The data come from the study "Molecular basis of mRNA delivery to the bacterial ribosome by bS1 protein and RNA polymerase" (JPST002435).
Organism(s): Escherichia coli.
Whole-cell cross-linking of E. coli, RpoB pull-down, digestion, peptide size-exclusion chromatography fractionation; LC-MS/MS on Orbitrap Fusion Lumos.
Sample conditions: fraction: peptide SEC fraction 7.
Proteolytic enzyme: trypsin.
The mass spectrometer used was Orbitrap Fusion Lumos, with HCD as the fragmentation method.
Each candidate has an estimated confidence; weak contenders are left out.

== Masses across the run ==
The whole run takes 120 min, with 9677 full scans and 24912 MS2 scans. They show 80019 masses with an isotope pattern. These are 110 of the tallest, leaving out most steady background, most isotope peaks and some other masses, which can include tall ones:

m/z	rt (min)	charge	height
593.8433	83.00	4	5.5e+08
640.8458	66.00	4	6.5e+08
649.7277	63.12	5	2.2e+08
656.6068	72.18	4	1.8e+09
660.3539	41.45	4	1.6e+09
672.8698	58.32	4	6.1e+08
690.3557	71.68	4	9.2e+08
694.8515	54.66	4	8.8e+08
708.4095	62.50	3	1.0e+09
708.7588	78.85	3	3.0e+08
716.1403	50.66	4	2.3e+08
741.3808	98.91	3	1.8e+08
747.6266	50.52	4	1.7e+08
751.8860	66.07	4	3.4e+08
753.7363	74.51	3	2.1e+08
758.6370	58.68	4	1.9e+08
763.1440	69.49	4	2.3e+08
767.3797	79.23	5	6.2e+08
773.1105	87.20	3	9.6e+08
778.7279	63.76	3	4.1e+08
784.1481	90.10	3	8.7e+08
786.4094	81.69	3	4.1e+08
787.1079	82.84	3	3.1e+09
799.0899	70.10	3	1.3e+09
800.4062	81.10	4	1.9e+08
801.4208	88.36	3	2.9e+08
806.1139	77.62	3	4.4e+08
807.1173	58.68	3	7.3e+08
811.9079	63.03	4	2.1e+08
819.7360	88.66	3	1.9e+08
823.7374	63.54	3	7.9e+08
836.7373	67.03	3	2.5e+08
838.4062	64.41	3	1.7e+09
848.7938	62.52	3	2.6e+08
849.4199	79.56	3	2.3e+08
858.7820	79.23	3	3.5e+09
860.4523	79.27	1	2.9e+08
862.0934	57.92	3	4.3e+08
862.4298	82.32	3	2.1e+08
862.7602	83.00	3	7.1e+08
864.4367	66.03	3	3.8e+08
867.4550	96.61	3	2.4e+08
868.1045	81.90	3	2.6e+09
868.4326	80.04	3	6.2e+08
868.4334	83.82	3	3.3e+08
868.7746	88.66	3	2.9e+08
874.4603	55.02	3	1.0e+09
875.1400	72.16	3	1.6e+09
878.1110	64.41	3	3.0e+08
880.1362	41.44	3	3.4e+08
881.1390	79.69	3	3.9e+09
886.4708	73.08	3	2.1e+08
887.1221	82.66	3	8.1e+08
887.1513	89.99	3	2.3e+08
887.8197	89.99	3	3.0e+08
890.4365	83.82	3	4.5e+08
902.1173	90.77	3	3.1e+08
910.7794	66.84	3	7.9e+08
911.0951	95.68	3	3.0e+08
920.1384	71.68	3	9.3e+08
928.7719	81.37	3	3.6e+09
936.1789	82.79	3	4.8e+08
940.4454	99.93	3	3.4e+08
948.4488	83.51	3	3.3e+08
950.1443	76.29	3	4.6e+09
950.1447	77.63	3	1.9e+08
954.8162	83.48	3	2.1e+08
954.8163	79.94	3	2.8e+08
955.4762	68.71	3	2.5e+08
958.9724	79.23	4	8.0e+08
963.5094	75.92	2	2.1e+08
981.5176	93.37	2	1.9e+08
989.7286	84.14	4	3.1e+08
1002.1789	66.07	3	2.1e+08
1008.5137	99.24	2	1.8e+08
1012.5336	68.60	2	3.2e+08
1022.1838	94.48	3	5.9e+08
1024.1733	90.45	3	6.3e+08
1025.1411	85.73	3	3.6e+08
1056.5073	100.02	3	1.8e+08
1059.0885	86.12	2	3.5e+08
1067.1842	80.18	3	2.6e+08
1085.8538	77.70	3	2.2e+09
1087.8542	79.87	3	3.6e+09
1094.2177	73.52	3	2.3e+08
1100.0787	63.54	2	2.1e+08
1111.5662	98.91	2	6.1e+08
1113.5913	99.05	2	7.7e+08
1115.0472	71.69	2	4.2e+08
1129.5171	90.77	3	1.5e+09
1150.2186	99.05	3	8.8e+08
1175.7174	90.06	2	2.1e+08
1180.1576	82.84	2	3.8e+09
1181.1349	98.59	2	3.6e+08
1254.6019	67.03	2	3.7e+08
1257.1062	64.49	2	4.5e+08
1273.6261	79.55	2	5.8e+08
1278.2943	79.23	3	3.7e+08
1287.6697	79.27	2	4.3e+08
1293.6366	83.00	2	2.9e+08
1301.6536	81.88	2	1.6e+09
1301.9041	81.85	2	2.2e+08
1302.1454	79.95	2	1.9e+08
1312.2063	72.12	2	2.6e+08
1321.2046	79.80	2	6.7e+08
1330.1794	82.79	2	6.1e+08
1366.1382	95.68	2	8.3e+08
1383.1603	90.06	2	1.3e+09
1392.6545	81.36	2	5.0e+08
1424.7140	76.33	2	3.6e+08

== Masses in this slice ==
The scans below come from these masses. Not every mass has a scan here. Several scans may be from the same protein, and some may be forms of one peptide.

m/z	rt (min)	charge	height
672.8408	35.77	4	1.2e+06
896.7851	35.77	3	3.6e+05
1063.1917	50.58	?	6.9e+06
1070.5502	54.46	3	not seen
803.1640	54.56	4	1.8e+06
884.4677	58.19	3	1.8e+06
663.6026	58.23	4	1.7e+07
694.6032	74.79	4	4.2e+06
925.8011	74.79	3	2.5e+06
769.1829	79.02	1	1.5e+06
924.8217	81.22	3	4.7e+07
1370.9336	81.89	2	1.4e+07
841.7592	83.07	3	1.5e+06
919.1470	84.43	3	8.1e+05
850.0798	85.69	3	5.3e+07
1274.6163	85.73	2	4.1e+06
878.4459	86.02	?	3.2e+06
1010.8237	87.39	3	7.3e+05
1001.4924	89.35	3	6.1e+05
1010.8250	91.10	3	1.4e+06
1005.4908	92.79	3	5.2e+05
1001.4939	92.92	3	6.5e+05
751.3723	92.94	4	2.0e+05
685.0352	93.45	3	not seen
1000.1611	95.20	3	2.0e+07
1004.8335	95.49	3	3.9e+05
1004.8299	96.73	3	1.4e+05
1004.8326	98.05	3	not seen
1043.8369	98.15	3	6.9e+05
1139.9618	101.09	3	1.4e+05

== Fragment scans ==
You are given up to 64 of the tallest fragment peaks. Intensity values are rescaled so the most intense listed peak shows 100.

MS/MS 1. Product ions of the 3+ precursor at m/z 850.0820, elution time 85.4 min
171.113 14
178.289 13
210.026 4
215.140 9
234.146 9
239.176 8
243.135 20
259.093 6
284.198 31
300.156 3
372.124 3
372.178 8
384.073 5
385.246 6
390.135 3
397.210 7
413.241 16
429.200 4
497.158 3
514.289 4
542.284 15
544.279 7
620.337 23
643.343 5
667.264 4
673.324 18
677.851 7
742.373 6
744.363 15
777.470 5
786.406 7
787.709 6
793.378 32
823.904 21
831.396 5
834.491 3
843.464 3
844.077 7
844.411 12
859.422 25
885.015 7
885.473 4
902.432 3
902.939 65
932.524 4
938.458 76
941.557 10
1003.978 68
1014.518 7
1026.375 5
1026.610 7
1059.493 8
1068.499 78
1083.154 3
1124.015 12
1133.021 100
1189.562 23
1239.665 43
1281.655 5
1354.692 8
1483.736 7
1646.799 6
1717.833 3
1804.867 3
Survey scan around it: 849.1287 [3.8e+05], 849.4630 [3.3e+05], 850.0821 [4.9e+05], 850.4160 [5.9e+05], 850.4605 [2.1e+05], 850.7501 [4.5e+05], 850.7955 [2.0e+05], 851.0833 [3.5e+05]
Annotation: 234.15 [y2], 397.21 [y3], 544.28 [y4], 786.41 [y6], 885.47 [y7], 1014.52 [y8], 1239.67 [y10], 620.34 [y10++], 1354.69 [y11], 677.85 [y11++], 1483.74 [y12], 742.37 [y12++], 1646.80 [y13], 823.90 [y13++], 1717.83 [y14], 859.42 [y14++], 1804.87 [y15], 902.94 [y15++], 1003.98 [y17++], 1068.50 [y18++], 1133.02 [y19++], 1189.56 [y20++], 793.38 [y20+++], 171.11 [b2], 284.20 [b3], 413.24 [b4], 542.28 [b5], 673.32 [b6], 744.36 [b7], 831.40 [b8], 902.43 [b9], 938.46 [b17++], 1059.49 [y18-H2O++], 1124.02 [y19-H2O++], 385.25 [a4], 514.29 [a5], 844.08 [precursor-H2O+++], 844.41 [precursor-NH3+++], 215.14 [internal IE-CO], 243.14 [internal IE], 259.09 [internal EE], 372.12 [internal EEM-H2O], 372.18 [internal IEE], 390.14 [internal EEM]
Peptide candidates:
* GLIEEMASAYEDPKEVIEFYSK - confident

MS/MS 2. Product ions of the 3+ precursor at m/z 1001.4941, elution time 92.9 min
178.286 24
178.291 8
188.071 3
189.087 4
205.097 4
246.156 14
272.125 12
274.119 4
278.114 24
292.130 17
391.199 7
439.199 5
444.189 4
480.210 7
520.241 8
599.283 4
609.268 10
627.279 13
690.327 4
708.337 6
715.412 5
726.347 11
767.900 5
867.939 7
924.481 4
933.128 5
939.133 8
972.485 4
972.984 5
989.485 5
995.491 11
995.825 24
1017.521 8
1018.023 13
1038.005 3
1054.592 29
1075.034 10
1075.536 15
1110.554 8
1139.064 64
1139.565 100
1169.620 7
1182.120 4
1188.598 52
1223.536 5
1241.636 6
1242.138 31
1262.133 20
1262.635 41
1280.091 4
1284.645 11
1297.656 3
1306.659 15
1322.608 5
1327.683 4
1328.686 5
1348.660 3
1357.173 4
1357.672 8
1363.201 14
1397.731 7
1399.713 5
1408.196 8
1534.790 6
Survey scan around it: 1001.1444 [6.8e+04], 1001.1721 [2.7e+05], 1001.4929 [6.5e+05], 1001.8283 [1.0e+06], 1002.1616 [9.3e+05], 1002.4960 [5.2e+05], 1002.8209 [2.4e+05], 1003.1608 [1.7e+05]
Annotation: 246.16 [y2], 715.41 [y6], 1054.59 [y9], 1169.62 [y10], 1284.65 [y11], 1397.73 [y12], 1534.79 [y13], 767.90 [y13++], 867.94 [y15++], 924.48 [y16++], 1017.52 [y17++], 1075.03 [y18++], 1110.55 [y19++], 1139.06 [y20++], 1188.60 [y21++], 1262.13 [y22++], 1357.17 [y23++], 972.49 [y25+++], 189.09 [b2], 480.21 [b4], 627.28 [b5], 726.35 [b6], 1348.66 [y23-NH3++], 272.13 [b3-H2O], 609.27 [b5-H2O], 708.34 [b6-H2O], 599.28 [a5], 995.49 [precursor-H2O+++], 995.83 [precursor-NH3+++], 274.12 [internal TW(+3.99)-H2O], 292.13 [internal TW(+3.99)], 439.20 [internal TW(+3.99)F], 1018.02 [y17++ 13C], 1075.54 [y18++ 13C], 1139.57 [y20++ 13C], 1262.64 [y22++ 13C], 1357.67 [y23++ 13C]
Peptide candidates:
* STTW(+3.99)FVGADWLAEHIDDPEIQIIDAR - fairly confident

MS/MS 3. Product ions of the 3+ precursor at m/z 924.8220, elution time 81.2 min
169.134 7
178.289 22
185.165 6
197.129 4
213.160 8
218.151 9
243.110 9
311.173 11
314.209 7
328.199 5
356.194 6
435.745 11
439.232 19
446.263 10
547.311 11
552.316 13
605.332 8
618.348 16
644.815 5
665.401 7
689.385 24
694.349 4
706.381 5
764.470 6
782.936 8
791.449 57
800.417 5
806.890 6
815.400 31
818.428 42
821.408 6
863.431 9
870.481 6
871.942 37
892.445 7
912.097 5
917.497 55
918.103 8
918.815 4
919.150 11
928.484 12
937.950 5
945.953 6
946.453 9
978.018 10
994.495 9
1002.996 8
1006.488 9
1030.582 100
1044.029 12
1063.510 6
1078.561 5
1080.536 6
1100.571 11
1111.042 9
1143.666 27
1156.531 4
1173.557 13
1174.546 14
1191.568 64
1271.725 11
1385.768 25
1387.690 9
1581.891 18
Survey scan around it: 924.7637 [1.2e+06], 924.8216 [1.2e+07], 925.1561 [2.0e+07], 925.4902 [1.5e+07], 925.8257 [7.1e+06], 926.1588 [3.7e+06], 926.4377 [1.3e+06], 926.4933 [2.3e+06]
Annotation: 218.15 [y2], 446.26 [y4], 547.31 [y5], 618.35 [y6], 689.39 [y7], 818.43 [y8], 917.50 [y9], 1030.58 [y10], 1143.67 [y11], 1271.73 [y12], 1385.77 [y13], 1581.89 [y15], 791.45 [y15++], 213.16 [b2], 314.21 [b3], 605.33 [b5], 706.38 [b6], 821.41 [b7], 892.45 [b8], 1006.49 [b9], 1063.51 [b10], 1191.57 [b11], 1387.69 [b13], 800.42 [y8-H2O], 782.94 [y15-NH3++], 1173.56 [b11-H2O], 1174.55 [b11-NH3], 185.17 [a2], 918.82 [precursor-H2O+++], 919.15 [precursor-NH3+++], 169.13 [internal PV-CO], 197.13 [internal PV], 243.11 [internal NQ], 311.17 [internal PVN], 356.19 [internal NQI], 439.23 [internal QPVN], 552.32 [internal PVNQI], 665.40 [internal PVNQIL]
Peptide candidates:
* LVTYQTDANGQPVNQILVEAATDIAK - confident

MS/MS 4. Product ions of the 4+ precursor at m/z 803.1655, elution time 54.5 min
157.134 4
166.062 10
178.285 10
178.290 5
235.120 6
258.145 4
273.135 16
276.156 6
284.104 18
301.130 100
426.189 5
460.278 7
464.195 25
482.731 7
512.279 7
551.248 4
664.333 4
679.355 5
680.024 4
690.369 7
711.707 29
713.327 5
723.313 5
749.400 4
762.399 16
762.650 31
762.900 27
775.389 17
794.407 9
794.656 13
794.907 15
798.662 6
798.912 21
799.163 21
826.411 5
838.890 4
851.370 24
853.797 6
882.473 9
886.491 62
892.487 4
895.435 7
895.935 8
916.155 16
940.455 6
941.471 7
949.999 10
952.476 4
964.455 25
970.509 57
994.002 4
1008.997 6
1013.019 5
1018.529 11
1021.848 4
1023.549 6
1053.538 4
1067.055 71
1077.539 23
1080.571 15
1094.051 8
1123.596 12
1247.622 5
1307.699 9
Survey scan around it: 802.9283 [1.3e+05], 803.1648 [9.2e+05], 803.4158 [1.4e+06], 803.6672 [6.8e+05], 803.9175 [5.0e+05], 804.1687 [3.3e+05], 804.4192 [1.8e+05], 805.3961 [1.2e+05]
Annotation: 276.16 [y2], 460.28 [y4], 690.37 [y6], 886.49 [y8], 1023.55 [y9], 512.28 [y9++], 1080.57 [y10], 1307.70 [y12], 892.49 [y16++], 950.00 [y17++], 1018.53 [y18++], 679.36 [y18+++], 1067.06 [y19++], 711.71 [y19+++], 1123.60 [y20++], 749.40 [y20+++], 882.47 [y24+++], 916.16 [y25+++], 970.51 [y26+++], 762.40 [y27++++], 301.13 [b2], 464.20 [b3], 723.31 [b6], 851.37 [b7], 426.19 [b7++], 964.46 [b8], 482.73 [b8++], 1077.54 [b9], 838.89 [b14++], 895.44 [b15++], 1009.00 [b17++], 1094.05 [b19++], 775.39 [b20+++], 1021.85 [b27+++], 258.15 [y2-H2O], 273.14 [a2], 798.66 [precursor-H2O++++], 798.91 [precursor-NH3++++], 235.12 [internal PH], 713.33 [internal PHDSYL], 762.65 [y27++++ 13C], 762.90 [y27++++ 13C2], 799.16 [precursor-NH3++++ 13C], 895.94 [b15++ 13C]
Peptide candidates:
* YHYTSAQILPHDSYLINLGHPVTEALEK - confident

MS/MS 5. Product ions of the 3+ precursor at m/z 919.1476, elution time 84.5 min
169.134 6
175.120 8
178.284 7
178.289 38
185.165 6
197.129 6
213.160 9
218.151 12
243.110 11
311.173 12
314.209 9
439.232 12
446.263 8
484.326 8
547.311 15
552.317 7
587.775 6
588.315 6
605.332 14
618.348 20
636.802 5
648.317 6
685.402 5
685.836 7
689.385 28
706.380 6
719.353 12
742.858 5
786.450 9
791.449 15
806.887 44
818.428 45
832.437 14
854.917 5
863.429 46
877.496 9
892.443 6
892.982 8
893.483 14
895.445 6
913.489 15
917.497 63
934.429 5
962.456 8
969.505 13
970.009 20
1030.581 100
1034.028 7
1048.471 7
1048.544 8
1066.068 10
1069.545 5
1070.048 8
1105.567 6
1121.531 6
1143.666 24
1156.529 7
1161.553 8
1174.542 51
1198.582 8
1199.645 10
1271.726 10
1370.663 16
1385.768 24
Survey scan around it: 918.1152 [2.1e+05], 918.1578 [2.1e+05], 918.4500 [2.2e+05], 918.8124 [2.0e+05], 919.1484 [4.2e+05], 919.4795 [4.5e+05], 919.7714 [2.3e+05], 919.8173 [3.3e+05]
Compared with scan 3, this peptide measures about 17.02 Da lighter. Shared peaks include that scan's y7, y8, y9, y10, y11, y12, y13 and y15++. Moved by the same mass: scan 3's b11 to 1174.54, b13 to 1370.66.
Annotation: 218.15 [y2], 446.26 [y4], 547.31 [y5], 618.35 [y6], 689.39 [y7], 818.43 [y8], 917.50 [y9], 1030.58 [y10], 1143.67 [y11], 1271.73 [y12], 1385.77 [y13], 791.45 [y15++], 213.16 [b2], 314.21 [b3], 605.33 [b5], 706.38 [b6], 892.44 [b8], 1174.54 [b11], 1370.66 [b13], 1156.53 [b11-H2O], 185.17 [a2], 169.13 [internal PV-CO], 197.13 [internal PV], 243.11 [internal NQ], 311.17 [internal PVN], 439.23 [internal QPVN], 552.32 [internal PVNQI]
Peptide candidates:
* LVTYQTDAN(-17.03)GQPVNQILVEAATDIAK - tentative
* LVTYQTDANGQ(-17.03)PVNQILVEAATDIAK - doubtful
Localization is not certain.

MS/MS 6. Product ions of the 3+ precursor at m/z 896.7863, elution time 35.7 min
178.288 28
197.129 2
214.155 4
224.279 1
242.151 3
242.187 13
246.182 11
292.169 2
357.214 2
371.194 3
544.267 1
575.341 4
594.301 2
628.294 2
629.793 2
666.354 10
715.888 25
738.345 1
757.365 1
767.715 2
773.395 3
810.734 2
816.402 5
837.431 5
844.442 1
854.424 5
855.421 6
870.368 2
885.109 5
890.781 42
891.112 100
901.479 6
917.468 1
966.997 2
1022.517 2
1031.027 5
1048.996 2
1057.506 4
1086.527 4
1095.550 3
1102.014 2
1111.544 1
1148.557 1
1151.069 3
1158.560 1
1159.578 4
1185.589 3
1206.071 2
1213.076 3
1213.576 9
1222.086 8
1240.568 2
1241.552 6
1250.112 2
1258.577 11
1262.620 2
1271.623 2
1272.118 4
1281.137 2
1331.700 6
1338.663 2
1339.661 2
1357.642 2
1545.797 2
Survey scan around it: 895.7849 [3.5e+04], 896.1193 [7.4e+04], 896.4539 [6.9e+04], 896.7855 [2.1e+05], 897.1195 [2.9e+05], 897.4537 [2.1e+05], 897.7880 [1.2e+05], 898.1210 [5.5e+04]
Annotation: 246.18 [y2], 575.34 [y5], 844.44 [y8], 1331.70 [y12], 666.35 [y12++], 715.89 [y13++], 1545.80 [y14], 773.40 [y14++], 837.43 [y15++], 901.48 [y16++], 967.00 [y17++], 1031.03 [y18++], 1095.55 [y19++], 1159.58 [y20++], 816.40 [y21+++], 242.15 [b2], 371.19 [b3], 628.29 [b5], 1258.58 [b10], 629.79 [b10++], 1357.64 [b11], 1057.51 [b18++], 1222.09 [b21++], 1271.62 [b22++], 357.21 [y3-H2O], 1022.52 [y18-NH3++], 1151.07 [y20-NH3++], 738.35 [b6-H2O], 870.37 [b7-NH3], 1240.57 [b10-H2O], 1241.55 [b10-NH3], 1049.00 [b18-NH3++], 1148.56 [b20-H2O++], 1213.08 [b21-H2O++], 1213.58 [b21-NH3++], 1262.62 [b22-H2O++], 214.16 [a2], 890.78 [precursor-H2O+++], 891.11 [precursor-NH3+++], 197.13 [internal VP], 1272.12 [b22++ 13C]
Peptide candidates:
* QLEQEQMKQDVPSFRPGDTVEVK - confident

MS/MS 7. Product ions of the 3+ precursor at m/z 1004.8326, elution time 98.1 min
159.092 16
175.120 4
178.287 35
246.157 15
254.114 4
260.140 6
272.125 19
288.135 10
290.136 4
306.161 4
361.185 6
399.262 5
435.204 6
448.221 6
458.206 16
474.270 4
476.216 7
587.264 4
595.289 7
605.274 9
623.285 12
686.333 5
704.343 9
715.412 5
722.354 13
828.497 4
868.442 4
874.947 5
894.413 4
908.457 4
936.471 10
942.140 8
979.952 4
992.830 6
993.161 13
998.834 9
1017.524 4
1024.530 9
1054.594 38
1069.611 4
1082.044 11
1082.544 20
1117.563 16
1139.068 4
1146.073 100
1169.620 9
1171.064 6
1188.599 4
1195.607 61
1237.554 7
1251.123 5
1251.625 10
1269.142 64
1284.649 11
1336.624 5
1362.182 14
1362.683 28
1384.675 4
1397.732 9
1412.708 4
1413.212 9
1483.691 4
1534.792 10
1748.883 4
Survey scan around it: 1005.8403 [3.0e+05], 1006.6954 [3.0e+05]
Compared with scan 2, this peptide measures about 10.02 Da heavier. The peaks in common include scan 2's y2, y6, y9, y10, y11, y12 and y13. Shifted by that mass, divided by the ion's charge: that scan's y23++ to 1362.18.
Annotation: 175.12 [y1], 246.16 [y2], 361.19 [y3], 474.27 [y4], 715.41 [y6], 828.50 [y7], 1054.59 [y9], 1169.62 [y10], 1284.65 [y11], 1397.73 [y12], 1534.79 [y13], 1748.88 [y15], 874.95 [y15++], 1024.53 [y17++], 1082.04 [y18++], 1117.56 [y19++], 1146.07 [y20++], 1195.61 [y21++], 1269.14 [y22++], 1362.18 [y23++], 908.46 [y23+++], 1412.71 [y24++], 942.14 [y24+++], 290.14 [b3], 476.22 [b4], 623.29 [b5], 722.35 [b6], 979.95 [b17++], 272.13 [b3-H2O], 458.21 [b4-H2O], 605.27 [b5-H2O], 704.34 [b6-H2O], 448.22 [a4], 595.29 [a5], 998.83 [precursor-H2O+++], 260.14 [internal TW-CO], 288.14 [internal TW], 435.20 [internal TWF], 159.09 [imm. W], 1082.54 [y18++ 13C], 1362.68 [y23++ 13C], 1413.21 [y24++ 13C]
Peptide candidates:
* STTWFVGADWLAE(+14.02)HIDDPEIQIIDAR - fairly confident

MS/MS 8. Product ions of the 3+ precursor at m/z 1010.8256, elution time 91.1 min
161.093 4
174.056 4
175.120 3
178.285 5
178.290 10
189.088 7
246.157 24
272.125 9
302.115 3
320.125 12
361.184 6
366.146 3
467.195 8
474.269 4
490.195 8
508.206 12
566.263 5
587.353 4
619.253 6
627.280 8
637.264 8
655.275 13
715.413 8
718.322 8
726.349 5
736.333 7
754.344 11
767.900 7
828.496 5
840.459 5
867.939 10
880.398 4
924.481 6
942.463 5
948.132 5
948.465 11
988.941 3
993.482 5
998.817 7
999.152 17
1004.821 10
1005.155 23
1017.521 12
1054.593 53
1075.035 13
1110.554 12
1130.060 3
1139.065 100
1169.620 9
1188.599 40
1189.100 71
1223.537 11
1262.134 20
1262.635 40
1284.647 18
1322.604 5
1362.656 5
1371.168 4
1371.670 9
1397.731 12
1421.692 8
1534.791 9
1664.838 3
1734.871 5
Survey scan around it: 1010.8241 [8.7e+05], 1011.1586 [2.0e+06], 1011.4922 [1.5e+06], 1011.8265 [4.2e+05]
Compared with scan 7, this peptide measures about 17.98 Da heavier. Recurring here: that scan's y4, y6, y7, y9, y10, y11, y12 and y13. Moved by the same mass, divided by the ion's charge: scan 7's b17++ to 988.94, y23++ to 1371.17, y24++ to 1421.69, y24+++ to 948.13.
Annotation: 175.12 [y1], 246.16 [y2], 361.18 [y3], 474.27 [y4], 587.35 [y5], 715.41 [y6], 828.50 [y7], 1054.59 [y9], 1169.62 [y10], 1284.65 [y11], 1397.73 [y12], 1534.79 [y13], 767.90 [y13++], 1734.87 [y15], 867.94 [y15++], 924.48 [y16++], 1017.52 [y17++], 1075.04 [y18++], 1110.55 [y19++], 1139.07 [y20++], 1188.60 [y21++], 1262.13 [y22++], 1371.17 [y23++], 1421.69 [y24++], 948.13 [y24+++], 189.09 [b2], 508.21 [b4], 655.28 [b5], 754.34 [b6], 988.94 [b17++], 1130.06 [y20-H2O++], 1362.66 [y23-NH3++], 272.13 [b3-H2O], 490.20 [b4-H2O], 637.26 [b5-H2O], 736.33 [b6-H2O], 161.09 [a2], 627.28 [a5], 726.35 [a6], 1004.82 [precursor-H2O+++], 1005.16 [precursor-NH3+++], 302.12 [internal DW], 320.13 [internal TW(+31.99)], 366.15 [internal W(+31.99)F], 467.20 [internal TW(+31.99)F], 566.26 [internal TW(+31.99)FV], 948.47 [y24+++ 13C], 1189.10 [y21++ 13C], 1262.64 [y22++ 13C], 1371.67 [y23++ 13C]
Peptide candidates:
* STTW(+31.99)FVGADWLAEHIDDPEIQIIDAR - fairly confident

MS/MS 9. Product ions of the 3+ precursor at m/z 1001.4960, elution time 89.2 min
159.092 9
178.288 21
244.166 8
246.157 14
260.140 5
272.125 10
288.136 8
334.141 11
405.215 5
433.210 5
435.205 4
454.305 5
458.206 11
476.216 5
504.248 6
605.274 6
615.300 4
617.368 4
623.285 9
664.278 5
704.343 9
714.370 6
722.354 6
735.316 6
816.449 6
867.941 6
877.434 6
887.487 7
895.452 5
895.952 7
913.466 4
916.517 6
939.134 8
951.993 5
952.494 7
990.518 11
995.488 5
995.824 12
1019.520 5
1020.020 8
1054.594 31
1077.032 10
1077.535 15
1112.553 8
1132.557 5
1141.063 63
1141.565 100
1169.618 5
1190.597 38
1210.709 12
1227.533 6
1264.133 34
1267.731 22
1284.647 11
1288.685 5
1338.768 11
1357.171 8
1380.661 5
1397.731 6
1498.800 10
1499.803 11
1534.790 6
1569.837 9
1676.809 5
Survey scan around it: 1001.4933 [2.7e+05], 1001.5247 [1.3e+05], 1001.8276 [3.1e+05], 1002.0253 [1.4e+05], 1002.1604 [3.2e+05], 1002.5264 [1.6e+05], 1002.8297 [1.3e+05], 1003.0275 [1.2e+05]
The same precursor as scan 2, but 4 min earlier. A modification may sit on another residue here, which would move the fragments between the two sites. The peaks in common include that scan's y2, y9, y10, y11, y12, y13, y15++ and y23++.
Annotation: 246.16 [y2], 1054.59 [y9], 1169.62 [y10], 1284.65 [y11], 1397.73 [y12], 1534.79 [y13], 867.94 [y15++], 1019.52 [y17++], 1077.03 [y18++], 1112.55 [y19++], 1141.06 [y20++], 1190.60 [y21++], 1264.13 [y22++], 1357.17 [y23++], 476.22 [b4], 623.29 [b5], 722.35 [b6], 1132.56 [y20-NH3++], 272.13 [b3-H2O], 458.21 [b4-H2O], 605.27 [b5-H2O], 704.34 [b6-H2O], 995.49 [precursor-H2O+++], 995.82 [precursor-NH3+++], 260.14 [internal TW-CO], 288.14 [internal TW], 435.21 [internal TWF], 504.25 [internal W(+3.99)LAE], 159.09 [imm. W], 1020.02 [y17++ 13C], 1077.54 [y18++ 13C], 1141.57 [y20++ 13C]
Peptide candidates:
* STTWFVGADW(+3.99)LAEHIDDPEIQIIDAR - fairly confident

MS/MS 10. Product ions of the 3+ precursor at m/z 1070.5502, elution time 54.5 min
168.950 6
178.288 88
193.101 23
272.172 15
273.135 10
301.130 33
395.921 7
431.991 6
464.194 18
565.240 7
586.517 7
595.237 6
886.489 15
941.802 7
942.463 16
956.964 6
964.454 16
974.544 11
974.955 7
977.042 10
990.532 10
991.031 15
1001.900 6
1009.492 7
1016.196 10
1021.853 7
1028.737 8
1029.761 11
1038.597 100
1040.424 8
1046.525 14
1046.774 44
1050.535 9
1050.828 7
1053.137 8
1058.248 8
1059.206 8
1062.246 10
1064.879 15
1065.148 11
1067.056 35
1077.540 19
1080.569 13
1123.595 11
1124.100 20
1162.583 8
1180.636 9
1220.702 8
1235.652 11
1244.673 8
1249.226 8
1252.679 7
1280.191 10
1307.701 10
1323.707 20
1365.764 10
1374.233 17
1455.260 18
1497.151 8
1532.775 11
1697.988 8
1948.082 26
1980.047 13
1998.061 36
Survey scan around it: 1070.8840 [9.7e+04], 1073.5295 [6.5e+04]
Same neutral mass as scan 4, in a different charge state and at about the same time. Recurring here: scan 4's b3, b8, b9, y8, y10, y12, y19++ and y20++.
Annotation: 886.49 [y8], 1080.57 [y10], 1307.70 [y12], 1067.06 [y19++], 1123.60 [y20++], 1455.26 [y26++], 1016.20 [y27+++], 301.13 [b2], 464.19 [b3], 565.24 [b4], 964.45 [b8], 1077.54 [b9], 1162.58 [b20++], 1235.65 [y22-NH3++], 273.14 [a2], 1064.88 [precursor-NH3+++], 1124.10 [y20++ 13C]
Peptide candidates:
* YHYTSAQILPHDSYLINLGHPVTEALEK - fairly confident

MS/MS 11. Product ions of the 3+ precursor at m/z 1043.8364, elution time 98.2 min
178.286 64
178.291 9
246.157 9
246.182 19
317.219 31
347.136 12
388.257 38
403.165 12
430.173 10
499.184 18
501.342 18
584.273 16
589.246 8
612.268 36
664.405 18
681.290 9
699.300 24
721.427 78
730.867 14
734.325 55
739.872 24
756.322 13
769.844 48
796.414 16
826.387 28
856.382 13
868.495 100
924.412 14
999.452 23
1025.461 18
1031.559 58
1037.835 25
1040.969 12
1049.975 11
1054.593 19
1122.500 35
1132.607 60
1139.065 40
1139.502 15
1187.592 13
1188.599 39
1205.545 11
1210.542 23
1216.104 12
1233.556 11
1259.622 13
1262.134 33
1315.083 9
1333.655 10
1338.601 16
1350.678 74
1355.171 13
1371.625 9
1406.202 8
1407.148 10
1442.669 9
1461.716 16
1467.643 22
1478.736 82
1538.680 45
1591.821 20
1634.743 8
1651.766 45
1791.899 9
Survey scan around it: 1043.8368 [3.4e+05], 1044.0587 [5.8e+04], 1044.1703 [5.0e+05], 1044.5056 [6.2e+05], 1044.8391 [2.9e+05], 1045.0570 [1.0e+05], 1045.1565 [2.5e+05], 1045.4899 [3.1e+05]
Against scan 8, this peptide measures about 99.03 Da heavier. The peaks in common include scan 8's y2, y9, y20++, y21++ and y22++.
Annotation: 246.16 [y2], 1054.59 [y9], 1139.07 [y20++], 1188.60 [y21++], 1262.13 [y22++], 1355.17 [y23++], 403.17 [b4-H2O], 589.25 [b5-H2O], 1037.84 [precursor-H2O+++]
Peptide candidates:
* MSTTWFVGADWLAEHIDDPEIQIIDAR - tentative

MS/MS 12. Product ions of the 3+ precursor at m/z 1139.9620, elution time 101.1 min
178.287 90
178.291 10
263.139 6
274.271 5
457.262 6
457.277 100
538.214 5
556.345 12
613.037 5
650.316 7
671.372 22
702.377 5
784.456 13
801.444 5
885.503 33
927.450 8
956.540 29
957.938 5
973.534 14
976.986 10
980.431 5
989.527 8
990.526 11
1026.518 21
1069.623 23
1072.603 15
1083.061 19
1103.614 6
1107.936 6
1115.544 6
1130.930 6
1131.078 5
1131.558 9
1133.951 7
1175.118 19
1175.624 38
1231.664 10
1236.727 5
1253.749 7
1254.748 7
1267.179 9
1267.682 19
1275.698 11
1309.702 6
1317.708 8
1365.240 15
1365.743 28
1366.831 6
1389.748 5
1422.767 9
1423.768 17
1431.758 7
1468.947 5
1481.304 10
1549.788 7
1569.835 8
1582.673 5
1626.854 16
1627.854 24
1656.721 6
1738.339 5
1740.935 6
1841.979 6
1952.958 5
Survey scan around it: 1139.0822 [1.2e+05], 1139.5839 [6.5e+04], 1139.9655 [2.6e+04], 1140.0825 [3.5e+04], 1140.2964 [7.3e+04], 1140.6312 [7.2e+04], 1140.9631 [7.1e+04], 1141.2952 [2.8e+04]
Annotation: 457.28 [y4], 556.35 [y5], 671.37 [y6], 784.46 [y7], 885.50 [y8], 956.54 [y9], 1069.62 [y10], 1253.75 [y12], 1366.83 [y13], 650.32 [b6], 973.53 [b9], 1072.60 [b10], 927.45 [b19++], 1952.96 [b20], 976.99 [b20++], 1026.52 [b21++], 1083.06 [b22++], 1175.12 [b24++], 1231.66 [b25++], 1267.18 [b26++], 1317.71 [b27++], 1431.76 [b29++], 1481.30 [b30++], 1236.73 [y12-NH3], 1365.24 [b28-H2O++], 1365.74 [b28-NH3++], 1422.77 [b29-H2O++], 1627.85 [b33-NH3++], 1133.95 [precursor-H2O+++], 1175.62 [b24++ 13C], 1254.75 [y12 13C], 1267.68 [b26++ 13C]
Peptide candidates:
* GVSYDKPIIVSC(+47.98)GSGVTAAVVLLALATLDVPNVK - doubtful

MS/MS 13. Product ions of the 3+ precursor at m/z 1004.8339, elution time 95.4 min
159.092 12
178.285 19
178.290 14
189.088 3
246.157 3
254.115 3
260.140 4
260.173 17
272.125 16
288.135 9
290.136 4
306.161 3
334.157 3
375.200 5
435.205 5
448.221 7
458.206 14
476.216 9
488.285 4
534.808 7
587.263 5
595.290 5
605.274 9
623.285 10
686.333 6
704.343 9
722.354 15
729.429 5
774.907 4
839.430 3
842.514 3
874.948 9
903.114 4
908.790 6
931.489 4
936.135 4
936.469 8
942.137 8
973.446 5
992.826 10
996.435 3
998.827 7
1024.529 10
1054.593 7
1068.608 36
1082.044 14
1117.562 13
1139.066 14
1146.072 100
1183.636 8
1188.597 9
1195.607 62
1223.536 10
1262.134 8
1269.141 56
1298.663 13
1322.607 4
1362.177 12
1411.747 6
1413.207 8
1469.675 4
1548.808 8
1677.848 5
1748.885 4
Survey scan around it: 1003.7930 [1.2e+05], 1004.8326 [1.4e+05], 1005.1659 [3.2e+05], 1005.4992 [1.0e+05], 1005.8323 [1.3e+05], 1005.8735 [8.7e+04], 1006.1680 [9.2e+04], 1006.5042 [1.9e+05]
The same precursor as scan 7, but 3 min earlier. A modification may sit on another residue here, which would move the fragments between the two sites. The peaks in common include that scan's y17++, y18++, y19++, y20++, y21++, y22++, y23++ and y24+++.
Annotation: 246.16 [y2], 375.20 [y3], 488.29 [y4], 729.43 [y6], 842.51 [y7], 1068.61 [y9], 534.81 [y9++], 1183.64 [y10], 1298.66 [y11], 1411.75 [y12], 1548.81 [y13], 774.91 [y13++], 1677.85 [y14], 839.43 [y14++], 1748.89 [y15], 874.95 [y15++], 931.49 [y16++], 1024.53 [y17++], 1082.04 [y18++], 1117.56 [y19++], 1146.07 [y20++], 1195.61 [y21++], 1269.14 [y22++], 1362.18 [y23++], 942.14 [y24+++], 189.09 [b2], 290.14 [b3], 476.22 [b4], 623.29 [b5], 722.35 [b6], 272.13 [b3-H2O], 458.21 [b4-H2O], 605.27 [b5-H2O], 704.34 [b6-H2O], 448.22 [a4], 595.29 [a5], 998.83 [precursor-H2O+++], 260.14 [internal TW-CO], 288.14 [internal TW], 306.16 [internal WF-CO], 334.16 [internal WF], 435.21 [internal TWF], 159.09 [imm. W]
Peptide candidates:
* STTWFVGADWLAEHIDDPEIQIID(+14.02)AR - tentative
* STTWFVGADWLAEHIDDPEIQIIDAR(+14.02) - tentative
Localization is not certain.

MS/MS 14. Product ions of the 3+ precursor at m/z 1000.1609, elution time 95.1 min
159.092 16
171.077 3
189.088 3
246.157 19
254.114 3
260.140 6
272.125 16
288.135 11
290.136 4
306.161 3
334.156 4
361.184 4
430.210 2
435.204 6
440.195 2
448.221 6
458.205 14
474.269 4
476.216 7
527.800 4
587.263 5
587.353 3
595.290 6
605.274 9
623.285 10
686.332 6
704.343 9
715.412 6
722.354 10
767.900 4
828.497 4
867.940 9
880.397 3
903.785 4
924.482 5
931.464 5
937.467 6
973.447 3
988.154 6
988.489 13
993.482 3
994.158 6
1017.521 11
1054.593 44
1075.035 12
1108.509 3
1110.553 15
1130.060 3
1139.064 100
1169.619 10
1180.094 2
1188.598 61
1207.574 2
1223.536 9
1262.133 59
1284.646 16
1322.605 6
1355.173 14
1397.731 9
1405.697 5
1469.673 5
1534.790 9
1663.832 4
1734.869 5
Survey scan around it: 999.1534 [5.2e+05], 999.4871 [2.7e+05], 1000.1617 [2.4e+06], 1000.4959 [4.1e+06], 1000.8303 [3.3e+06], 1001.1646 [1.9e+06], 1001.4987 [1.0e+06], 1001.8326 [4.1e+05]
Compared with scan 2, the neutral mass is about 4.00 Da lighter. The peaks in common include scan 2's y15++, y16++, y17++, y18++, y19++, y20++, y21++ and y22++. Moved by the same mass, divided by the ion's charge: that scan's b4 to 476.22, b5 to 623.29, b6 to 722.35, y23++ to 1355.17.
Annotation: 246.16 [y2], 361.18 [y3], 474.27 [y4], 587.35 [y5], 715.41 [y6], 828.50 [y7], 1054.59 [y9], 527.80 [y9++], 1169.62 [y10], 1284.65 [y11], 1397.73 [y12], 1534.79 [y13], 767.90 [y13++], 1663.83 [y14], 1734.87 [y15], 867.94 [y15++], 924.48 [y16++], 1017.52 [y17++], 1075.04 [y18++], 1110.55 [y19++], 1139.06 [y20++], 1188.60 [y21++], 1262.13 [y22++], 1355.17 [y23++], 903.79 [y23+++], 1405.70 [y24++], 937.47 [y24+++], 189.09 [b2], 290.14 [b3], 476.22 [b4], 623.29 [b5], 722.35 [b6], 1130.06 [y20-H2O++], 1180.09 [y21-NH3++], 171.08 [b2-H2O], 272.13 [b3-H2O], 458.21 [b4-H2O], 605.27 [b5-H2O], 704.34 [b6-H2O], 448.22 [a4], 595.29 [a5], 994.16 [precursor-H2O+++], 260.14 [internal TW-CO], 288.14 [internal TW], 306.16 [internal WF-CO], 334.16 [internal WF], 435.20 [internal TWF], 159.09 [imm. W]
Peptide candidates:
* STTWFVGADWLAEHIDDPEIQIIDAR - confident

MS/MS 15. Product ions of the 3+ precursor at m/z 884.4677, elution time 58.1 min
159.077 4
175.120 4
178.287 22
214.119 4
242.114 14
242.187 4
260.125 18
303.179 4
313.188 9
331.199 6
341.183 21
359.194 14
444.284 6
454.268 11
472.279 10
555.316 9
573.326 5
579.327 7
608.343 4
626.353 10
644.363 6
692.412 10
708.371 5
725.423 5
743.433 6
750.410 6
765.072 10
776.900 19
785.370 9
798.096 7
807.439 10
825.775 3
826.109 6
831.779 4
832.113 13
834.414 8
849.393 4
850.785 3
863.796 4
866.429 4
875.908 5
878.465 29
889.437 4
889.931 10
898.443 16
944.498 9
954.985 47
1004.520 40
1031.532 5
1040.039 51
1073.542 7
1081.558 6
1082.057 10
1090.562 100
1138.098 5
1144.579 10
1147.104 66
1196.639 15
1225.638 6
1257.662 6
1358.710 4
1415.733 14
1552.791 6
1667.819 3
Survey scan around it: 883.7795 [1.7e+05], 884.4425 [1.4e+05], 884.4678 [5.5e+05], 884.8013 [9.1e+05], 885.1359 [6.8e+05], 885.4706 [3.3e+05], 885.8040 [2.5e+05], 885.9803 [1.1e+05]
Annotation: 175.12 [y1], 303.18 [y3], 579.33 [y5], 692.41 [y6], 807.44 [y7], 944.50 [y8], 1073.54 [y9], 1144.58 [y10], 1257.66 [y11], 1358.71 [y12], 1415.73 [y13], 708.37 [y13++], 1552.79 [y14], 776.90 [y14++], 1667.82 [y15], 834.41 [y15++], 898.44 [y16++], 954.99 [y17++], 1004.52 [y18++], 1040.04 [y19++], 1090.56 [y20++], 1147.10 [y21++], 1196.64 [y22++], 798.10 [y22+++], 831.78 [y23+++], 850.79 [y24+++], 159.08 [b2], 260.13 [b3], 359.19 [b4], 472.28 [b5], 573.33 [b6], 644.36 [b7], 743.43 [b8], 889.44 [y16-H2O++], 889.93 [y16-NH3++], 1031.53 [y19-NH3++], 1081.56 [y20-H2O++], 1082.06 [y20-NH3++], 1138.10 [y21-H2O++], 242.11 [b3-H2O], 341.18 [b4-H2O], 454.27 [b5-H2O], 555.32 [b6-H2O], 626.35 [b7-H2O], 725.42 [b8-H2O], 331.20 [a4], 444.28 [a5], 878.47 [precursor-H2O+++]
Peptide candidates:
* TGTVLTAVLQDHGTLAEHDIYIAGR - confident

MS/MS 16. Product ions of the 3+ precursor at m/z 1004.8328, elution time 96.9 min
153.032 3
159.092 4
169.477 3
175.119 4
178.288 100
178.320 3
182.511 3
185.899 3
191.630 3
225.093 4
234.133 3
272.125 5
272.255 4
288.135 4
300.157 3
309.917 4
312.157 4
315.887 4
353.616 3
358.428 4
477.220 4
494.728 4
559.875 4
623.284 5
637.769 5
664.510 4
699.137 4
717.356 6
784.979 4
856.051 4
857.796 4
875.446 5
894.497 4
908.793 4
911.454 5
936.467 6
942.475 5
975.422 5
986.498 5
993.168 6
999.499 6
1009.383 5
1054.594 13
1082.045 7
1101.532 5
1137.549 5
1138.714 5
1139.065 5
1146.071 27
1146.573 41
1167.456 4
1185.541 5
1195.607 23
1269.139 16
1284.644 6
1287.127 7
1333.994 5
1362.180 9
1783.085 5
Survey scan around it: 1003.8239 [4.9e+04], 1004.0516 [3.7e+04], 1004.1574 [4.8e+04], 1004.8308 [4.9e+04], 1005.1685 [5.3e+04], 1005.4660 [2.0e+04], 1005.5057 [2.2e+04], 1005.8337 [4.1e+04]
Annotation: -
Peptide candidates: no peptide assigned

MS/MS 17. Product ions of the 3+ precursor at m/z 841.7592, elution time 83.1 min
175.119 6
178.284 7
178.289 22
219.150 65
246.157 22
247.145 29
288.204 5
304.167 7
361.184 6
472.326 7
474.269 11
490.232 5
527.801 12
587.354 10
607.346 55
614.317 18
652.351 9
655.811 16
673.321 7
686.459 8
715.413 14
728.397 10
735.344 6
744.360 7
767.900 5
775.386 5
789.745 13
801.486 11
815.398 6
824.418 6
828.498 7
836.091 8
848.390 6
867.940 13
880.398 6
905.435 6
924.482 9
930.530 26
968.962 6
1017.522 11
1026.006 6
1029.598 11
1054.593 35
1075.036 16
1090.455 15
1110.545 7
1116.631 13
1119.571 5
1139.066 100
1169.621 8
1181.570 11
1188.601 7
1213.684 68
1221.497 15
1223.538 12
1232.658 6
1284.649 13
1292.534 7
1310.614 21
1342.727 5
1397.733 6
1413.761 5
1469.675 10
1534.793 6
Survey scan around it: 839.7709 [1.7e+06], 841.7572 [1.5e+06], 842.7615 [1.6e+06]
Against scan 14, this peptide measures about 475.21 Da lighter. The peaks in common include that scan's y13++, y15++, y16++, y17++, y18++, y19++, y20++ and y21++. Shifted by that mass: scan 14's b6 to 247.15 (b2 here).
Annotation: 175.12 [y1], 246.16 [y2], 361.18 [y3], 474.27 [y4], 587.35 [y5], 715.41 [y6], 828.50 [y7], 1054.59 [y9], 527.80 [y9++], 1169.62 [y10], 1284.65 [y11], 1397.73 [y12], 1534.79 [y13], 767.90 [y13++], 867.94 [y15++], 924.48 [y16++], 1017.52 [y17++], 1075.04 [y18++], 1110.55 [y19++], 1139.07 [y20++], 1188.60 [y21++], 247.15 [b2], 304.17 [b3], 490.23 [b5], 1469.68 [b13], 735.34 [b13++], 848.39 [b15++], 968.96 [b17++], 219.15 [a2], 836.09 [precursor-NH3+++]
Peptide candidates:
* FVGADWLAEHIDDPEIQIIDAR - confident

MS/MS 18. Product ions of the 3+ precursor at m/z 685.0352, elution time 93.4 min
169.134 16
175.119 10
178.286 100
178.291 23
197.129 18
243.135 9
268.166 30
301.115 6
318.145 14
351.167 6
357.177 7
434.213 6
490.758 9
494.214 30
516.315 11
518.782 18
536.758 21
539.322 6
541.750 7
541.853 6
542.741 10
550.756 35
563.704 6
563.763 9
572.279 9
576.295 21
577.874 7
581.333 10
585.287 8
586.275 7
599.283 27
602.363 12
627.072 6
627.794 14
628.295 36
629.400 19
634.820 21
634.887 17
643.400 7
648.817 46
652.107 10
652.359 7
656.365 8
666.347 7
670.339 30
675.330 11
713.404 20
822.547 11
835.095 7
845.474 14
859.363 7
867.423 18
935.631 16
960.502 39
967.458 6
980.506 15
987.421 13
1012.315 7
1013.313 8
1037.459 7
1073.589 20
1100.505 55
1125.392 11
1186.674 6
Annotation: -
Peptide candidates: none found

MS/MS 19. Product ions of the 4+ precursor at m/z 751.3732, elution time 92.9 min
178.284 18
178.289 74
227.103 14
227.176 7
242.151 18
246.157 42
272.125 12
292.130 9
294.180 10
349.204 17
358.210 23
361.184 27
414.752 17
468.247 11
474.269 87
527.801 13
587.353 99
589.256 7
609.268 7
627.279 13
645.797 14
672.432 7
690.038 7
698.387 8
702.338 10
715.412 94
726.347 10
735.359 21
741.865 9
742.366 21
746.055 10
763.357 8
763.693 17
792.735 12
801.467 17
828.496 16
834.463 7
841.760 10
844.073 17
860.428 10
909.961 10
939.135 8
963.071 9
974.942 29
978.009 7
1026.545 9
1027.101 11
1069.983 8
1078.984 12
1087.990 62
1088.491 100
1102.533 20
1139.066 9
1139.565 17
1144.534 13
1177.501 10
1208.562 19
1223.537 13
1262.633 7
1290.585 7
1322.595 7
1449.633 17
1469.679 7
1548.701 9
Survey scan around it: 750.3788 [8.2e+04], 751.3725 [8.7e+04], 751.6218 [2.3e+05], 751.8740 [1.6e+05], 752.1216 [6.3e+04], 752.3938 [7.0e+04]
Annotation: 246.16 [y2], 361.18 [y3], 474.27 [y4], 587.35 [y5], 294.18 [y5++], 715.41 [y6], 358.21 [y6++], 828.50 [y7], 414.75 [y7++], 527.80 [y9++], 1139.07 [y20++], 792.74 [y21+++], 841.76 [y22+++], 627.28 [b5], 726.35 [b6], 974.94 [b17++], 1087.99 [b19++], 1144.53 [b20++], 1208.56 [b21++], 698.39 [y6-NH3], 349.20 [y6-H2O++], 272.13 [b3-H2O], 609.27 [b5-H2O], 1078.98 [b19-H2O++], 227.10 [internal PE], 227.18 [internal II], 242.15 [internal IQ], 292.13 [internal TW(+3.99)], 468.25 [internal PEIQ], 1088.49 [b19++ 13C], 1139.57 [y20++ 13C]
Peptide candidates:
* STTW(+3.99)FVGADWLAEHIDDPEIQIIDAR - tentative

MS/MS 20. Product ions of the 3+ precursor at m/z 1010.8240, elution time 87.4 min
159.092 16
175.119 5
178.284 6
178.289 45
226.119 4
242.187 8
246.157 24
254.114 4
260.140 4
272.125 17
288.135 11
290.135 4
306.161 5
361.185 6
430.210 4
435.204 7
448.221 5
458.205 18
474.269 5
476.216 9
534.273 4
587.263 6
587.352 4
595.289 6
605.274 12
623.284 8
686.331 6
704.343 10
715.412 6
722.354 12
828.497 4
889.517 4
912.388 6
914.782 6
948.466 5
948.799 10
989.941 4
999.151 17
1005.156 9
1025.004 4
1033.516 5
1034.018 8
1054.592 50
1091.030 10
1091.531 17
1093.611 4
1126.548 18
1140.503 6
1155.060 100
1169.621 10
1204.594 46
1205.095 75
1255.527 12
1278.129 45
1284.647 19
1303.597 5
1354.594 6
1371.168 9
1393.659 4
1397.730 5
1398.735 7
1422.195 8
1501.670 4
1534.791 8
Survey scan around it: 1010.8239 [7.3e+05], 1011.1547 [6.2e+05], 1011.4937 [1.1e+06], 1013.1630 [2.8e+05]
The same precursor as scan 8, but 4 min earlier. A modification may sit on another residue here, which would move the fragments between the two sites. Shared peaks include that scan's y6, y7, y9, y10, y11, y12, y13 and y23++.
Annotation: 175.12 [y1], 246.16 [y2], 361.19 [y3], 474.27 [y4], 587.35 [y5], 715.41 [y6], 828.50 [y7], 1054.59 [y9], 1169.62 [y10], 1284.65 [y11], 1397.73 [y12], 1534.79 [y13], 1033.52 [y17++], 1091.03 [y18++], 1126.55 [y19++], 1155.06 [y20++], 1204.59 [y21++], 1278.13 [y22++], 1371.17 [y23++], 290.14 [b3], 476.22 [b4], 623.28 [b5], 722.35 [b6], 1025.00 [y17-NH3++], 272.13 [b3-H2O], 458.21 [b4-H2O], 605.27 [b5-H2O], 704.34 [b6-H2O], 448.22 [a4], 595.29 [a5], 1005.16 [precursor-NH3+++], 260.14 [internal TW-CO], 288.14 [internal TW], 435.20 [internal TWF], 534.27 [internal TWFV], 159.09 [imm. W], 1034.02 [y17++ 13C], 1091.53 [y18++ 13C], 1205.10 [y21++ 13C], 1398.74 [y12 13C]
Peptide candidates:
* STTWFVGADW(+31.99)LAEHIDDPEIQIIDAR - fairly confident

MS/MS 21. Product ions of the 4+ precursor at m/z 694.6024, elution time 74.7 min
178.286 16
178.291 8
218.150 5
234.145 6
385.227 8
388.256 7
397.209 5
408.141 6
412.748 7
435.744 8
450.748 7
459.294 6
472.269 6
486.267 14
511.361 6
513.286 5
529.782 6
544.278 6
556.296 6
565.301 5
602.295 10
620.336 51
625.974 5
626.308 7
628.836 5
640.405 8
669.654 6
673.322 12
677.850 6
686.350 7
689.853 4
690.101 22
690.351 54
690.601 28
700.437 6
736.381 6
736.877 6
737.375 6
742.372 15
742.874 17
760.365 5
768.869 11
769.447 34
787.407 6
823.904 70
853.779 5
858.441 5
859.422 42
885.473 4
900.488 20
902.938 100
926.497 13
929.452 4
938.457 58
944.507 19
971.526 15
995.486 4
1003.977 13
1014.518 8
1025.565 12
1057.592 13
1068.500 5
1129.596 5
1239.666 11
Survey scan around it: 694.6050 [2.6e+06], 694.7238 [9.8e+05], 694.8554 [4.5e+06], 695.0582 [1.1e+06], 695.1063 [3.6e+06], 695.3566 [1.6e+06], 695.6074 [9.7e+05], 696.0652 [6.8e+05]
Against scan 1, the neutral mass is about 227.16 Da heavier. The peaks in common include scan 1's y10++, y11++, y12++, y13++, y14++, y15++, y17++ and y18++. Shifted by that mass: scan 1's b3 to 511.36 (b5 here), b4 to 640.41 (b6 here), b5 to 769.45 (b7 here), b6 to 900.49 (b8 here), b7 to 971.53 (b9 here).
Annotation: 234.15 [y2], 397.21 [y3], 544.28 [y4], 673.32 [y5], 885.47 [y7], 1014.52 [y8], 1239.67 [y10], 620.34 [y10++], 677.85 [y11++], 742.37 [y12++], 823.90 [y13++], 859.42 [y14++], 902.94 [y15++], 602.30 [y15+++], 938.46 [y16++], 625.97 [y16+++], 1003.98 [y17++], 669.65 [y17+++], 1068.50 [y18++], 511.36 [b5], 640.41 [b6], 769.45 [b7], 385.23 [b7++], 900.49 [b8], 450.75 [b8++], 971.53 [b9], 486.27 [b9++], 529.78 [b10++], 1129.60 [b11], 565.30 [b11++], 768.87 [b14++], 929.45 [y16-H2O++], 556.30 [b11-H2O++], 690.10 [precursor-H2O++++], 690.35 [precursor-NH3++++], 408.14 [internal YED], 626.31 [y16+++ 13C], 690.60 [precursor-NH3++++ 13C], 742.87 [y12++ 13C]
Peptide candidates:
* VKGLIEEMASAYEDPKEVIEFYSK - confident

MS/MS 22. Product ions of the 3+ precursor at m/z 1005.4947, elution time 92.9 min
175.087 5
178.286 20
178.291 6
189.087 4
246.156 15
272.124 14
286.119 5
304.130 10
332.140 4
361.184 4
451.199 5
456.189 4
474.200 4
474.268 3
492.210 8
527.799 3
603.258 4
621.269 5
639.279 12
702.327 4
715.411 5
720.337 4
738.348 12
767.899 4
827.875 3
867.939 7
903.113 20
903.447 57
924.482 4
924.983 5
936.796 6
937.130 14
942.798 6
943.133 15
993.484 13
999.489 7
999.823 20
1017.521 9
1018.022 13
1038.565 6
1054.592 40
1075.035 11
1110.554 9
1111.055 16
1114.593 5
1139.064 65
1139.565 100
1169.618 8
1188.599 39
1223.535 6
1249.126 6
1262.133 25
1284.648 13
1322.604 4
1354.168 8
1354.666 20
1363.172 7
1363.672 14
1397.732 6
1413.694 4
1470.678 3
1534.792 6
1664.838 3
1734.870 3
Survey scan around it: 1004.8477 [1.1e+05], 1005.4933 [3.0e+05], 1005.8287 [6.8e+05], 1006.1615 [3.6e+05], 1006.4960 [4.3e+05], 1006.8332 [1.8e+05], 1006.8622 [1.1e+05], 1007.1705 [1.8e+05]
Relative to scan 14, this peptide measures about 16.00 Da heavier. Shared peaks include scan 14's y15++, y16++, y17++, y18++, y19++, y20++, y21++ and y22++. Moved by the same mass, divided by the ion's charge: scan 14's b4 to 492.21, b5 to 639.28, b6 to 738.35, y23++ to 1363.17, y24++ to 1413.69.
Annotation: 246.16 [y2], 361.18 [y3], 474.27 [y4], 715.41 [y6], 1054.59 [y9], 527.80 [y9++], 1169.62 [y10], 1284.65 [y11], 1397.73 [y12], 1534.79 [y13], 767.90 [y13++], 1734.87 [y15], 867.94 [y15++], 924.48 [y16++], 1017.52 [y17++], 1075.04 [y18++], 1110.55 [y19++], 1139.06 [y20++], 1188.60 [y21++], 1262.13 [y22++], 1363.17 [y23++], 1413.69 [y24++], 942.80 [y24+++], 189.09 [b2], 492.21 [b4], 639.28 [b5], 738.35 [b6], 1354.17 [y23-H2O++], 1354.67 [y23-NH3++], 272.12 [b3-H2O], 474.20 [b4-H2O], 621.27 [b5-H2O], 720.34 [b6-H2O], 999.49 [precursor-H2O+++], 999.82 [precursor-NH3+++], 286.12 [internal TW(+15.99)-H2O], 304.13 [internal TW(+15.99)], 451.20 [internal TW(+15.99)F], 924.98 [y16++ 13C], 943.13 [y24+++ 13C], 1018.02 [y17++ 13C], 1111.06 [y19++ 13C], 1139.57 [y20++ 13C], 1363.67 [y23++ 13C]
Peptide candidates:
* STTW(+15.99)FVGADWLAEHIDDPEIQIIDAR - fairly confident

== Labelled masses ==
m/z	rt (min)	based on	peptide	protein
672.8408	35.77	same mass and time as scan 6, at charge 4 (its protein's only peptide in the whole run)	QLEQEQMKQDVPSFRPGDTVEVK	rplS (rests on one peptide)
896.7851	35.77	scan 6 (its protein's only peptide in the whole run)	QLEQEQMKQDVPSFRPGDTVEVK	rplS (rests on one peptide)
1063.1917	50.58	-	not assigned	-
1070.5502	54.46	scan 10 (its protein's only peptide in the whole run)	YHYTSAQILPHDSYLINLGHPVTEALEK	nfo (rests on one peptide)
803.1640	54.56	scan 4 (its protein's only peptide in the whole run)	YHYTSAQILPHDSYLINLGHPVTEALEK	nfo (rests on one peptide)
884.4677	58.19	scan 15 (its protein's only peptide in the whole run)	TGTVLTAVLQDHGTLAEHDIYIAGR	fre (rests on one peptide)
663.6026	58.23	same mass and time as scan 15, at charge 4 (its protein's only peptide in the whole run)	TGTVLTAVLQDHGTLAEHDIYIAGR	fre (rests on one peptide)
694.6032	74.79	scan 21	VKGLIEEMASAYEDPKEVIEFYSK	tig
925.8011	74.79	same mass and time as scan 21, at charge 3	VKGLIEEMASAYEDPKEVIEFYSK	tig
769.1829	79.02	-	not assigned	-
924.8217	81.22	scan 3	LVTYQTDANGQPVNQILVEAATDIAK	sucC
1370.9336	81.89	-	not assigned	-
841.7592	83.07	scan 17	FVGADWLAEHIDDPEIQIIDAR	sseA
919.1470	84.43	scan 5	LVTYQTDAN(-17.03)GQPVNQILVEAATDIAK (uncertain)	sucC, if the peptide is right
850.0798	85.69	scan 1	GLIEEMASAYEDPKEVIEFYSK	tig
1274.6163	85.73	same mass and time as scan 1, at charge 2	GLIEEMASAYEDPKEVIEFYSK	tig
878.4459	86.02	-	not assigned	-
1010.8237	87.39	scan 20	STTWFVGADW(+31.99)LAEHIDDPEIQIIDAR	sseA
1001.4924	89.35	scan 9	STTWFVGADW(+3.99)LAEHIDDPEIQIIDAR	sseA
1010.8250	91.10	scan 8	STTW(+31.99)FVGADWLAEHIDDPEIQIIDAR	sseA
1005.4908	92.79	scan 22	STTW(+15.99)FVGADWLAEHIDDPEIQIIDAR	sseA
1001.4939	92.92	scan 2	STTW(+3.99)FVGADWLAEHIDDPEIQIIDAR	sseA
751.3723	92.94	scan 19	STTW(+3.99)FVGADWLAEHIDDPEIQIIDAR (only a guess)	sseA, if the peptide is right
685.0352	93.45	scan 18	not assigned	-
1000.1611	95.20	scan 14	STTWFVGADWLAEHIDDPEIQIIDAR	sseA
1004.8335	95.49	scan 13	STTWFVGADWLAEHIDDPEIQIID(+14.02)AR (site uncertain)	sseA
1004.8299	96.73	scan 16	not assigned	-
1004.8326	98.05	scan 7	STTWFVGADWLAE(+14.02)HIDDPEIQIIDAR	sseA
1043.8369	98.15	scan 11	MSTTWFVGADWLAEHIDDPEIQIIDAR (uncertain)	sseA, if the peptide is right
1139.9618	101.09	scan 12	GVSYDKPIIVSC(+47.98)GSGVTAAVVLLALATLDVPNVK (only a guess)	sseA, if the peptide is right

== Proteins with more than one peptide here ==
- Scans 1 and 21: 2 peptides of Trigger factor (tig, P0A851). These scans cover residues 367-390 of its 432 residues.
- Scans 2, 7, 8, 9, 13, 14, 17, 20 and 22: 2 peptides of 3-mercaptopyruvate sulfurtransferase (sseA, P58388). These scans cover residues 2-27 of its 281 residues. Scans 11, 12 and 19 may belong here too.